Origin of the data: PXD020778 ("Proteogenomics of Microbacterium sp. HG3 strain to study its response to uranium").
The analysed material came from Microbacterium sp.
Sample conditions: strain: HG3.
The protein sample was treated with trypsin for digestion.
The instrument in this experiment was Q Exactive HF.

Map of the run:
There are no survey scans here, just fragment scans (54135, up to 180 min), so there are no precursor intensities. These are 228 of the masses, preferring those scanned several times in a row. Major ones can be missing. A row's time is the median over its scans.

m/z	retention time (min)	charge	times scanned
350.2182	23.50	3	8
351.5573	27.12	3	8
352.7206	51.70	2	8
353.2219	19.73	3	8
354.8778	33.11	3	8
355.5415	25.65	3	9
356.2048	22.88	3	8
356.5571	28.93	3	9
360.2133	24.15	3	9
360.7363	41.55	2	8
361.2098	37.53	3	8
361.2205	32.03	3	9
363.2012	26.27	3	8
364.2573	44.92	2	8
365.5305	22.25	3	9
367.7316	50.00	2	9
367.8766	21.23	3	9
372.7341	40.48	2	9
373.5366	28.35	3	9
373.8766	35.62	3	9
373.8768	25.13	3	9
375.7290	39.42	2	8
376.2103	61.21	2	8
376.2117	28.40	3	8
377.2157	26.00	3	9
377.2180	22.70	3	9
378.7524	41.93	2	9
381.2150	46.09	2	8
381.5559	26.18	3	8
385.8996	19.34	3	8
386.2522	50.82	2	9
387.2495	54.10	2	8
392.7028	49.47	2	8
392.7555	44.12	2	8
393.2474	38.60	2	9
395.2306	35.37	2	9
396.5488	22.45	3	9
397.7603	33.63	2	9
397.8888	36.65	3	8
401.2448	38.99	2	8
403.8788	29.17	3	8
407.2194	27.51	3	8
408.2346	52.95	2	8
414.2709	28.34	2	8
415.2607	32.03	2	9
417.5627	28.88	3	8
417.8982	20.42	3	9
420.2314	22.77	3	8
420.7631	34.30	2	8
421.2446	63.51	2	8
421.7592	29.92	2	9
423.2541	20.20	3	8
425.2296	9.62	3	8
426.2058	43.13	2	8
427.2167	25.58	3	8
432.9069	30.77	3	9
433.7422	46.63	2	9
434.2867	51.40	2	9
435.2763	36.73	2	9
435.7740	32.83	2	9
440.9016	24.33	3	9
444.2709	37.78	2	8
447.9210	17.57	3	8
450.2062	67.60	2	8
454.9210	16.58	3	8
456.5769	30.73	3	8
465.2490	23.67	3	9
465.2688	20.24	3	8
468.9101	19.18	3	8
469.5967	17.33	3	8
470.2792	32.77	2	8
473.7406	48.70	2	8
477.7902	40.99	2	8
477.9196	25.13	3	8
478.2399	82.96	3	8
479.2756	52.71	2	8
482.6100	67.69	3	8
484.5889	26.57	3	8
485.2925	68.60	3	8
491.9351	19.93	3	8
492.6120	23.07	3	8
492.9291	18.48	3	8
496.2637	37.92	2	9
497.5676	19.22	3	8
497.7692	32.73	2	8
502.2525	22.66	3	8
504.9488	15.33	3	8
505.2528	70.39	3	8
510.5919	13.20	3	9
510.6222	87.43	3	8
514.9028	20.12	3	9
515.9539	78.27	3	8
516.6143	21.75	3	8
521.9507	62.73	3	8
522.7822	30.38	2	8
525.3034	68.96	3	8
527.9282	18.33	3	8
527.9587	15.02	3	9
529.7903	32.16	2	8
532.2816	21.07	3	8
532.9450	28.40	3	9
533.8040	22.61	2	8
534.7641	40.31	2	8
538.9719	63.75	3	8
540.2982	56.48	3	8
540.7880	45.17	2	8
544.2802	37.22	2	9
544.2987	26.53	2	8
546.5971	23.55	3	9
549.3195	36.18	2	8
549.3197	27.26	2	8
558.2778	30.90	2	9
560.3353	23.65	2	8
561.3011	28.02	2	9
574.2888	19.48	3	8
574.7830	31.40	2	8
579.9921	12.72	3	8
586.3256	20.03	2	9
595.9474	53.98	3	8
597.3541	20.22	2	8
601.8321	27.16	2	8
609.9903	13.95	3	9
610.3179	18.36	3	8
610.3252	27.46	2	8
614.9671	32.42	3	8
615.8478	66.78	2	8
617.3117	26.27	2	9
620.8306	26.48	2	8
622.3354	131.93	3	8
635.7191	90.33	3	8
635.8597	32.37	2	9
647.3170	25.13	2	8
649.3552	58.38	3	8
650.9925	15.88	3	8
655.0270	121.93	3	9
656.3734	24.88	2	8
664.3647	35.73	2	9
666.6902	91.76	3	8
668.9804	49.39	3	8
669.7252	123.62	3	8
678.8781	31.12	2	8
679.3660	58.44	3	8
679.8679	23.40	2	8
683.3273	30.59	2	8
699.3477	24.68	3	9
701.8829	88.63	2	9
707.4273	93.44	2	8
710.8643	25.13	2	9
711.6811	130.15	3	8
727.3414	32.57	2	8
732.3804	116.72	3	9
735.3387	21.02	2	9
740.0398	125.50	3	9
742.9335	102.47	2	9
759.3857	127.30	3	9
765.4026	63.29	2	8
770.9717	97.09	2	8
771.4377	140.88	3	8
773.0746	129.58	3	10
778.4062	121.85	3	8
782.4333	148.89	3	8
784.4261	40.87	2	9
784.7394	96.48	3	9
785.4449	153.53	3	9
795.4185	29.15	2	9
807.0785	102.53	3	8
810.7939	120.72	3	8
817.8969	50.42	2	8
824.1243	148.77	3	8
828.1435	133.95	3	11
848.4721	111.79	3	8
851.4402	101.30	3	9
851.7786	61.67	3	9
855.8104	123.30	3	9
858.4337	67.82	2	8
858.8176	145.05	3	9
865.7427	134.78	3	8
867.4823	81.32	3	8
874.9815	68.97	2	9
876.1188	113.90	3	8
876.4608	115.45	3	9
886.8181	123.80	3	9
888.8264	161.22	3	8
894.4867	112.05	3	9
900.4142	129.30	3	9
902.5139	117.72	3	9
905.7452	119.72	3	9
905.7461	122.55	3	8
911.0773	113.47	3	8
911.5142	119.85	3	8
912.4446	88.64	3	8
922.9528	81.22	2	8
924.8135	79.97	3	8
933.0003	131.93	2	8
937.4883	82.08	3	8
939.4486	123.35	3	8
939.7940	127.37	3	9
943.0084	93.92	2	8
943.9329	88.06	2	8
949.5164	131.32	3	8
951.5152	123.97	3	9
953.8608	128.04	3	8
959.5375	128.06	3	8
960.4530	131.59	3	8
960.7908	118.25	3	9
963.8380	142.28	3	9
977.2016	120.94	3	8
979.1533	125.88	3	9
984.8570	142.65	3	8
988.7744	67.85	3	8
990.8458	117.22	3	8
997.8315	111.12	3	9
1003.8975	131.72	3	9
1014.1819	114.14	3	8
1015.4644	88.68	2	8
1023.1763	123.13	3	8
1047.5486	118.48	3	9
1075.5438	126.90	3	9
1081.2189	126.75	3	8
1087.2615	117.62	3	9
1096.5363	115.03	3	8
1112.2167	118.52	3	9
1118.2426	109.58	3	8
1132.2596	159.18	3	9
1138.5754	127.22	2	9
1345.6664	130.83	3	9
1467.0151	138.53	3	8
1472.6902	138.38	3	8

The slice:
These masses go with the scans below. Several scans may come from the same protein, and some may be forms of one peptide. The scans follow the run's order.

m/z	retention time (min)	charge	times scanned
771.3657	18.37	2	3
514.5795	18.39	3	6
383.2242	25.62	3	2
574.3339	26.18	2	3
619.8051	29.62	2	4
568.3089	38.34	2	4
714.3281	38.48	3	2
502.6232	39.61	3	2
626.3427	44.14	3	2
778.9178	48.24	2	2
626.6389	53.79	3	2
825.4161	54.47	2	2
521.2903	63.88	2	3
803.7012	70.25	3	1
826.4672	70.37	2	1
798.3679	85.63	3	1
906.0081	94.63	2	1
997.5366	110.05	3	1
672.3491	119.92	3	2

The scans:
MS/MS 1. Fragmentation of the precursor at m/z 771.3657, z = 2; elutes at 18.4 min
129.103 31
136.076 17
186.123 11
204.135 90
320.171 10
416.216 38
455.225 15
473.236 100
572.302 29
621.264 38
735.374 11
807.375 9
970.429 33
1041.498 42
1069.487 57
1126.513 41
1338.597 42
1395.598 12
Marked peaks: y5 at 473.24 | y2 at 204.14 | b9 at 1069.49 | b12 at 1338.60 | a9 at 1041.50 | b10 at 1126.51 | y4 at 416.22 | b5 at 621.26 | b8 at 970.43 | y1-18 at 129.10 | y6 at 572.30 | imm Y at 136.08 | y5-18 at 455.23 | b13 at 1395.60 | y2-18 at 186.12 | y7 at 735.37 | b2 at 320.17 | b7 at 807.38
Best match: YREGDSVYVGPDGK - confident, 99%
Protein: FAD-dependent oxidoreductase (NMQ05_14310, A0ACD4B479, Microbacterium maritypicum)

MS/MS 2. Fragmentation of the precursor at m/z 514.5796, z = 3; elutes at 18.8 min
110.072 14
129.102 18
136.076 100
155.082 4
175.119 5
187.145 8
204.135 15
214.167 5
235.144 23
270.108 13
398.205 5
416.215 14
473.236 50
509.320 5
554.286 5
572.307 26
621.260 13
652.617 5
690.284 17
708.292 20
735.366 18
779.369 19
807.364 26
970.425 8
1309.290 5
The same neutral mass as scan 1, at another charge and at about the same time. Recurring here: scan 1's b5, b7, b8, y2, y4, y5, y6 and y7.
Marked peaks: imm Y at 136.08 | y5 at 473.24 | y6 at 572.31 | b7 at 807.36 | b6 at 708.29 | a7 at 779.37 | y1-18 at 129.10 | y7 at 735.37 | b6-18 at 690.28 | y2 at 204.14 | y4 at 416.22 | internal GPD at 270.11 | b5 at 621.26 | b8 at 970.43 | y4-18 at 398.21 | internal GP at 155.08
Best match: YREGDSVYVGPDGK - confident, 99%
Protein: FAD-dependent oxidoreductase (NMQ05_14310, A0ACD4B479, Microbacterium maritypicum)

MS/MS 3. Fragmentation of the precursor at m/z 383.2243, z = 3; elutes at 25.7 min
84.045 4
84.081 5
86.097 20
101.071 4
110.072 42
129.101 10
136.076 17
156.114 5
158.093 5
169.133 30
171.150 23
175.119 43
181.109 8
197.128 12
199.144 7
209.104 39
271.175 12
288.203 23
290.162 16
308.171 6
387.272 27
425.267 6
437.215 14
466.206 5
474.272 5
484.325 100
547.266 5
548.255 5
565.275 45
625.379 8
Marked peaks: y4 at 484.33 | b6 at 565.28 | y1 at 175.12 | imm H at 110.07 | b2 at 209.10 | internal VP-28 at 169.13 | y3 at 387.27 | y2 at 288.20 | imm L/I at 86.10 | b3-18 at 290.16 | b4 at 437.22 | internal VP at 197.13 | y2-17 at 271.18 | a2 at 181.11 | b3 at 308.17 | y1-17 at 158.09 | b6-18 at 547.27 | imm E-18 at 84.05
Best match: HAVEAGVPVLR - confident, 99%

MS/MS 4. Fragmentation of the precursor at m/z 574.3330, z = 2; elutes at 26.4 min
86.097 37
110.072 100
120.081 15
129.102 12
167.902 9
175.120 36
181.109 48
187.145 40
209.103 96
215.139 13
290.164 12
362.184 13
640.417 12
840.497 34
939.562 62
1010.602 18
Marked peaks: imm H at 110.07 | b2 at 209.10 | y9 at 939.56 | a2 at 181.11 | imm L/I at 86.10 | y1 at 175.12 | y8 at 840.50 | y10 at 1010.60 | b3-18 at 290.16 | y6 at 640.42
Best match: HAVEAGVPVLR - confident, 99%

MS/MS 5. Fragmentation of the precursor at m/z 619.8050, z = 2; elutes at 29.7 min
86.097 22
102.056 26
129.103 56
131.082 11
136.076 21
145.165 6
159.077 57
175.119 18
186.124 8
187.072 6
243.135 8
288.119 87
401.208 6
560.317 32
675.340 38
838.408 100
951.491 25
Marked peaks: y7 at 838.41 | b3 at 288.12 | b2 at 159.08 | y6 at 675.34 | y5 at 560.32 | imm E at 102.06 | y8 at 951.49 | imm L/I at 86.10 | imm Y at 136.08 | y1 at 175.12 | a2 at 131.08 | internal EI at 243.14 | internal GE at 187.07
Best match: TGEIYDSVQAR - confident, 99%

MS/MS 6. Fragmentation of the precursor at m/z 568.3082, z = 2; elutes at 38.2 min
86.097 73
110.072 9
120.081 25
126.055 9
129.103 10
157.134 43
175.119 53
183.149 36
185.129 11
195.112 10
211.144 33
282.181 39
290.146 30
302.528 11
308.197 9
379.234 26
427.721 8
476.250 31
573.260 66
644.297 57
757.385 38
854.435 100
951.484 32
Marked peaks: y8 at 854.44 | imm L/I at 86.10 | y5 at 573.26 | y6 at 644.30 | y1 at 175.12 | a2 at 157.13 | b3 at 282.18 | y7 at 757.39 | internal LP-28 at 183.15 | internal LP at 211.14 | y9 at 951.48 | y9^2 at 476.25 | y2 at 290.15 | b4 at 379.23 | b2 at 185.13 | internal PP at 195.11 | internal LPP at 308.20 | y8^2 at 427.72
Best match: ALPPLAPGEDR - confident, 99%

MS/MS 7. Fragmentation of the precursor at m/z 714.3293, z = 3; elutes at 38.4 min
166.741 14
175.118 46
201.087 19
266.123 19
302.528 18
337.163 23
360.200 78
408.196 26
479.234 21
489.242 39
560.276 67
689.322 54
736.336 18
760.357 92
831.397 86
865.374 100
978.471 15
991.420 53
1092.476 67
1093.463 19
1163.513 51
Marked peaks: b9 at 865.37 | y7 at 760.36 | y8 at 831.40 | y3 at 360.20 | y5 at 560.28 | y10 at 1092.48 | y6 at 689.32 | y9 at 991.42 | y11 at 1163.51 | y1 at 175.12 | y4 at 489.24 | b5 at 408.20 | b4 at 337.16 | b6 at 479.23 | internal AE at 201.09 | b3 at 266.12 | b8 at 736.34 | b10 at 978.47
Best match: GAHAAAEQELATC(cam)AAEAEGQR - confident, 99%

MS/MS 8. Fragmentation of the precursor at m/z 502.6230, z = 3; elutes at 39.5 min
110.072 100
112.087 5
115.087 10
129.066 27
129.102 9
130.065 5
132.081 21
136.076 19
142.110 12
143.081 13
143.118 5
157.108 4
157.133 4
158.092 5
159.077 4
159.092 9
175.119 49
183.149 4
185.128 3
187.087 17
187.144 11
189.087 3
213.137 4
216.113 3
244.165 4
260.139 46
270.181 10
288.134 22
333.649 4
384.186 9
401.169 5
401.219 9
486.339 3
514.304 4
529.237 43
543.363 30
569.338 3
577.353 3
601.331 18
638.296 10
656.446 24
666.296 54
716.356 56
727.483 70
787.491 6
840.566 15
Marked peaks: imm H at 110.07 | y7 at 727.48 | b5 at 666.30 | y1 at 175.12 | b4 at 529.24 | y5 at 543.36 | y6 at 656.45 | y8 at 840.57 | internal LGV at 270.18 | imm R-17 at 112.09 | y1-17 at 158.09 | internal IA-28 at 157.13 | y1-18 at 157.11 | b5^2 at 333.65 | y4 at 486.34 | internal IA at 185.13
Best match: RDEQHIALGVLVR - confident, 99%

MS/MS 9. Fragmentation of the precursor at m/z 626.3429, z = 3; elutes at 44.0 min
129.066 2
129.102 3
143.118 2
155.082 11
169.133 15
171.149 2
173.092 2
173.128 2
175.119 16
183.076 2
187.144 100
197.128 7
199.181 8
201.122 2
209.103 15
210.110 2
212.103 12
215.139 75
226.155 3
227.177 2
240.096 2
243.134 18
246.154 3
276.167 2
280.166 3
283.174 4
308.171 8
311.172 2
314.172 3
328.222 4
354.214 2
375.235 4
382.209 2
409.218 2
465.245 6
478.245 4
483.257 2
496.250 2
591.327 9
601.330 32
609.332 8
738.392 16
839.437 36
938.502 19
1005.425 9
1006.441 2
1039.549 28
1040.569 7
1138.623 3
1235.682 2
Marked peaks: a2 at 187.14 | b2 at 215.14 | y7 at 839.44 | y5 at 601.33 | y9 at 1039.55 | y8 at 938.50 | internal IE at 243.13 | y6 at 738.39 | y1 at 175.12 | internal GGP at 212.10 | internal GP at 155.08 | y11-18^2 at 609.33 | internal LI-28 at 199.18 | b2-18 at 197.13 | b3 at 328.22 | y3 at 375.24 | y10 at 1138.62 | internal IEA at 314.17 | internal GGPV at 311.17 | y11 at 1235.68 | internal VT-28 at 173.13 | internal VT at 201.12 | internal LI at 227.18 | internal AG at 129.07 | y2 at 276.17
Best match: TLIEAGGPVTVTHPEVTR - confident, 99%

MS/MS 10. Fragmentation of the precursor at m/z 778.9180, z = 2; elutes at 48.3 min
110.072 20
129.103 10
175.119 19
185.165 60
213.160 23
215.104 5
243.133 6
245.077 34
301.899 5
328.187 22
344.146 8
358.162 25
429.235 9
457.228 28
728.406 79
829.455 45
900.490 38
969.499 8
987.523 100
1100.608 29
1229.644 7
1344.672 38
Marked peaks: y9 at 987.52 | y6 at 728.41 | a2 at 185.17 | y7 at 829.46 | y8 at 900.49 | y12 at 1344.67 | internal DE at 245.08 | y10 at 1100.61 | b4 at 457.23 | internal DEL at 358.16 | b2 at 213.16 | b3 at 328.19 | y1 at 175.12 | a4 at 429.24 | internal VDE at 344.15 | y11 at 1229.64 | internal EL at 243.13 | internal VD at 215.10
Best match: IVDELSATPQNTLR - confident, 99%

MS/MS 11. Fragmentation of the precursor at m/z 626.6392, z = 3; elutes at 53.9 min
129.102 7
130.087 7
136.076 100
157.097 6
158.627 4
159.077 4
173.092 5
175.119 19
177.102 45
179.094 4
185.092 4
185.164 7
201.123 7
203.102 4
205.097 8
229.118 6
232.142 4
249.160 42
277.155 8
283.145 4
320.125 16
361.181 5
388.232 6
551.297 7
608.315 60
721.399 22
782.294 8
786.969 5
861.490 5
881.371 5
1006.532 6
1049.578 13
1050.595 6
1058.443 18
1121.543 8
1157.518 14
Marked peaks: imm Y at 136.08 | y6 at 608.32 | a2 at 249.16 | y7 at 721.40 | y1 at 175.12 | b9 at 1058.44 | b10 at 1157.52 | b2 at 277.16 | internal GV-28 at 129.10 | internal EV-28 at 201.12 | y5 at 551.30 | y10 at 1006.53 | internal GV at 157.10 | y4 at 388.23 | internal EV at 229.12
Best match: YLVDEHDGEVIGYGGVR - confident, 99%

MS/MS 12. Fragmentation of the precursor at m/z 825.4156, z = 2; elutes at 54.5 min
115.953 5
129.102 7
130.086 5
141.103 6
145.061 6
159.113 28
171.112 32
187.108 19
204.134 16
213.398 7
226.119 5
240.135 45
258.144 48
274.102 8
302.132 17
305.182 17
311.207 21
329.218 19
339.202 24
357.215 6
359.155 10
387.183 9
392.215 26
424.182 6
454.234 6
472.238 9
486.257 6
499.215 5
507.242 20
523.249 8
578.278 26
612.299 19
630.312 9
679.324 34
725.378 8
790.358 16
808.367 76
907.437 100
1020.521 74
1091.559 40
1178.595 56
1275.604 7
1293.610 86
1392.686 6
Marked peaks: y9 at 907.44 | y13 at 1293.61 | y8 at 808.37 | y10 at 1020.52 | y12 at 1178.60 | b3 at 258.14 | b3-18 at 240.14 | y11 at 1091.56 | y7 at 679.32 | b2 at 171.11 | y6 at 578.28 | y4 at 392.22 | b4-18 at 339.20 | y5 at 507.24 | y2-17 at 187.11 | a4 at 329.22 | b7-18 at 612.30 | internal SVD at 302.13 | y3 at 305.18 | y2 at 204.13 | y8-18 at 790.36 | internal GSVD at 359.16 | b5 at 472.24 | b7 at 630.31 | internal DSA at 274.10 | b8-18 at 725.38 | y1-18 at 129.10 | y13-18 at 1275.60 | b4 at 357.22 | y14 at 1392.69 | b5-18 at 454.23 | internal GS at 145.06 | y1-17 at 130.09
Best match: LGSVDSALVETADSTGK - confident, 99%

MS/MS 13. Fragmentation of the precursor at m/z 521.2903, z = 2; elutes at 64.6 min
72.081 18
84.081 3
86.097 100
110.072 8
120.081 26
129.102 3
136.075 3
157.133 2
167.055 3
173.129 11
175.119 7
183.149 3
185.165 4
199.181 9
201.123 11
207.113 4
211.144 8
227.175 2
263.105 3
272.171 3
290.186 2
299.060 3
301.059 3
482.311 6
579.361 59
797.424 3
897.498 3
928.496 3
Marked peaks: imm L/I at 86.10 | y5 at 579.36 | imm F at 120.08 | b2 at 201.12 | a2 at 173.13 | internal PL at 211.14 | y1 at 175.12 | y4 at 482.31 | internal PL-28 at 183.15 | y8 at 928.50 | y2 at 272.17 | internal FD at 263.11 | y5^2 at 290.19
Best match: ISFDPPLPR - confident, 99%
Protein: FAD-dependent oxidoreductase (NMQ05_14310, A0ACD4B479, Microbacterium maritypicum)

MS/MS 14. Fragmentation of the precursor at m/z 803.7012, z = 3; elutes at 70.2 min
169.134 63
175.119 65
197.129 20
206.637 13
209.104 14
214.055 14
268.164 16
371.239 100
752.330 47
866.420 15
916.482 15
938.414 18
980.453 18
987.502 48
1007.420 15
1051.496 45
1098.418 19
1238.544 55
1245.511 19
Marked peaks: y3 at 371.24 | y1 at 175.12 | internal PV-28 at 169.13 | y9-64 at 987.50 | b7 at 752.33 | y9 at 1051.50 | internal PV at 197.13 | b10 at 1245.51 | y8 at 980.45 | b8 at 938.41 | y7 at 866.42 | b2 at 209.10
Best match: AHTQANEWC(cam)FIANSM(ox)NFPVR - fairly confident, 90%
Protein: OsmC family protein (PWF71_09955, A0AAJ5SG67, Microbacterium maritypicum)

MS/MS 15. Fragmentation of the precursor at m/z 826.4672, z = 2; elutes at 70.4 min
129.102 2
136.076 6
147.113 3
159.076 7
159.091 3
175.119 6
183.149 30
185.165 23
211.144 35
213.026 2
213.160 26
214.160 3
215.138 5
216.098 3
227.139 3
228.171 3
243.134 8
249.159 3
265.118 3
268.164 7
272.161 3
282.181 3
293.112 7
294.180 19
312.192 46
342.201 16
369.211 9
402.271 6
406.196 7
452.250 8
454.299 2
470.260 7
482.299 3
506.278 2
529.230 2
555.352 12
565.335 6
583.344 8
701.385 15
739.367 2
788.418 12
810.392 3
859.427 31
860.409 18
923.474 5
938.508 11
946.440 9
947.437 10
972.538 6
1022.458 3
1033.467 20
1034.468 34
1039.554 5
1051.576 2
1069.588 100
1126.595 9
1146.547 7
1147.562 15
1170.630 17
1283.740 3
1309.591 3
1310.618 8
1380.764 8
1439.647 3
Marked peaks: y11 at 1069.59 | internal PLT at 312.19 | internal PLT-18 at 294.18 | y12 at 1170.63 | y7 at 701.39 | y8 at 788.42 | a6 at 555.35 | b4 at 369.21 | b6 at 583.34 | y14 at 1380.76 | b2 at 159.08 | internal GLP at 268.16 | y4 at 402.27 | y10 at 972.54 | b6-18 at 565.34 | b3 at 272.16 | y1 at 147.11 | b5 at 482.30 | y13 at 1283.74 | internal PIA at 282.18 | a5 at 454.30 | y1-18 at 129.10 | y11-18 at 1051.58
Best match: TGLPLTPIASPSDAAIK - leaning, 75% or TGLPITPIASPSDAAIK - doubtful, 25%
Likely also present: VLEYLSSPEWANSR/2 at m/z 825.91, with y1 at 175.12 | b2 at 213.16 | b3 at 342.20 | y8 at 946.44 | y9 at 1033.47 | y10 at 1146.55

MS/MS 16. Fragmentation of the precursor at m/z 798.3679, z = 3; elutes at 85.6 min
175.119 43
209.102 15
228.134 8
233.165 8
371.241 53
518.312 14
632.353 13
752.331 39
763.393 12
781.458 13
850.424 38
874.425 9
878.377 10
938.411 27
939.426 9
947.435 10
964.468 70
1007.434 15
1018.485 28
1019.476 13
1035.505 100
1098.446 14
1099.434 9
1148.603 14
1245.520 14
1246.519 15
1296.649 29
Compared with scan 14, this peptide measures about 16.00 Da lighter. The peaks in common include scan 14's b2, b7, b8, b10, y1 and y3. Moved by the same mass: scan 14's y7 to 850.42, y8 to 964.47, y9 to 1035.51.
Marked peaks: y9 at 1035.51 | y8 at 964.47 | y3 at 371.24 | y1 at 175.12 | b7 at 752.33 | y7 at 850.42 | y9-17 at 1018.49 | b8 at 938.41 | b10 M+1 at 1246.52 | b2 at 209.10 | y4 at 518.31 | b9 at 1098.45 | y10 at 1148.60 | b10 at 1245.52 | y5 at 632.35 | y6 at 763.39 | y8-17 at 947.44
Best match: AHTQANEWC(cam)FIANSMNFPVR - confident, 99%
Protein: OsmC family protein (PWF71_09955, A0AAJ5SG67, Microbacterium maritypicum)

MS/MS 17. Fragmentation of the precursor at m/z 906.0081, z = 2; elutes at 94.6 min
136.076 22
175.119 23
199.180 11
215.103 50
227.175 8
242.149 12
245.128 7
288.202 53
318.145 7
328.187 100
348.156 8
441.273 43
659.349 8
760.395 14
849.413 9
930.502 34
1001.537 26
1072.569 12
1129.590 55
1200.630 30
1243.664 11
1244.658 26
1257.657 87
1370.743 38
Marked peaks: b3 at 328.19 | y14 at 1257.66 | y12 at 1129.59 | y2 at 288.20 | b2 at 215.10 | b4 at 441.27 | y15 at 1370.74 | y9 at 930.50 | y13 at 1200.63 | y10 at 1001.54 | y1 at 175.12 | y7 at 760.40 | y11 at 1072.57 | internal IGA at 242.15 | internal LI-28 at 199.18 | internal LI at 227.18 | y6 at 659.35
Best match: DVLIIGAGAAGLTAANDLR - confident, 99%
Protein: FAD-dependent oxidoreductase (NMQ05_14310, A0ACD4B479, Microbacterium maritypicum)

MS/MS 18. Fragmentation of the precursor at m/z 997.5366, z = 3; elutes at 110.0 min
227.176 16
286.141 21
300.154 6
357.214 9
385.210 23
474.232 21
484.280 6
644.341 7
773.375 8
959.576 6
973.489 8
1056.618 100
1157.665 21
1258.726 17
Marked peaks: y9 at 1056.62 | b4 at 385.21 | y10 at 1157.67 | b3 at 286.14 | y11 at 1258.73 | internal LL at 227.18 | a4 at 357.21 | y8 at 959.58 | b5 at 484.28
Best match: VADVVGAGGGPTTTLTTSFTTPPSNIFLLR - tentative, 60%

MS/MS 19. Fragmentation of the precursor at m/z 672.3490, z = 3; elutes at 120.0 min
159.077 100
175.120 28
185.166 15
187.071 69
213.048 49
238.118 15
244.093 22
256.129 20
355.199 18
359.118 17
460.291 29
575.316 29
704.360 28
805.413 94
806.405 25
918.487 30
Marked peaks: a2 at 159.08 | y7 at 805.41 | b2 at 187.07 | y8 at 918.49 | y5 at 575.32 | y4 at 460.29 | y1 at 175.12 | y6 at 704.36 | b3 at 244.09 | internal PSA at 256.13 | internal PSAV at 355.20 | b4 at 359.12 | internal PSA-18 at 238.12
Best match: DAGDPSAVITGILTEDATLR - fairly confident, 90%

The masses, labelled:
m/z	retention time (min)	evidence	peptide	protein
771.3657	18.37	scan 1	YREGDSVYVGPDGK	FAD-dependent oxidoreductase (A0ACD4B479)
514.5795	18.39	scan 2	YREGDSVYVGPDGK	FAD-dependent oxidoreductase (A0ACD4B479)
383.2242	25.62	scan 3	HAVEAGVPVLR	-
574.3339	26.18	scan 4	HAVEAGVPVLR	-
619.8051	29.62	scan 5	TGEIYDSVQAR	-
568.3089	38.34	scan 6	ALPPLAPGEDR	-
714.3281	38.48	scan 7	GAHAAAEQELATC(cam)AAEAEGQR	-
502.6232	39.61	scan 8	RDEQHIALGVLVR	-
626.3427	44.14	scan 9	TLIEAGGPVTVTHPEVTR	-
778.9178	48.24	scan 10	IVDELSATPQNTLR	-
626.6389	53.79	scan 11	YLVDEHDGEVIGYGGVR	-
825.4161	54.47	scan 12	LGSVDSALVETADSTGK	-
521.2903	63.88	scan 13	ISFDPPLPR	FAD-dependent oxidoreductase (A0ACD4B479)
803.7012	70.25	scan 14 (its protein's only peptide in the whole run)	AHTQANEWC(cam)FIANSM(ox)NFPVR	OsmC family protein (A0AAJ5SG67) (rests on one peptide)
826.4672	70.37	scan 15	TGLPLTPIASPSDAAIK (I or L uncertain)	-
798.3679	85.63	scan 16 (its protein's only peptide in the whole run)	AHTQANEWC(cam)FIANSMNFPVR	OsmC family protein (A0AAJ5SG67) (rests on one peptide)
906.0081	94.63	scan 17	DVLIIGAGAAGLTAANDLR	FAD-dependent oxidoreductase (A0ACD4B479)
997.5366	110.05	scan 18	VADVVGAGGGPTTTLTTSFTTPPSNIFLLR (uncertain)	-
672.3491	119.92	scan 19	DAGDPSAVITGILTEDATLR	-

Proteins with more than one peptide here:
- Scans 1, 2, 13 and 17: 3 peptides of FAD-dependent oxidoreductase (NMQ05_14310, A0ACD4B479, Microbacterium maritypicum). These scans cover residues 7-25, 83-96 and 271-279 of its 460 residues.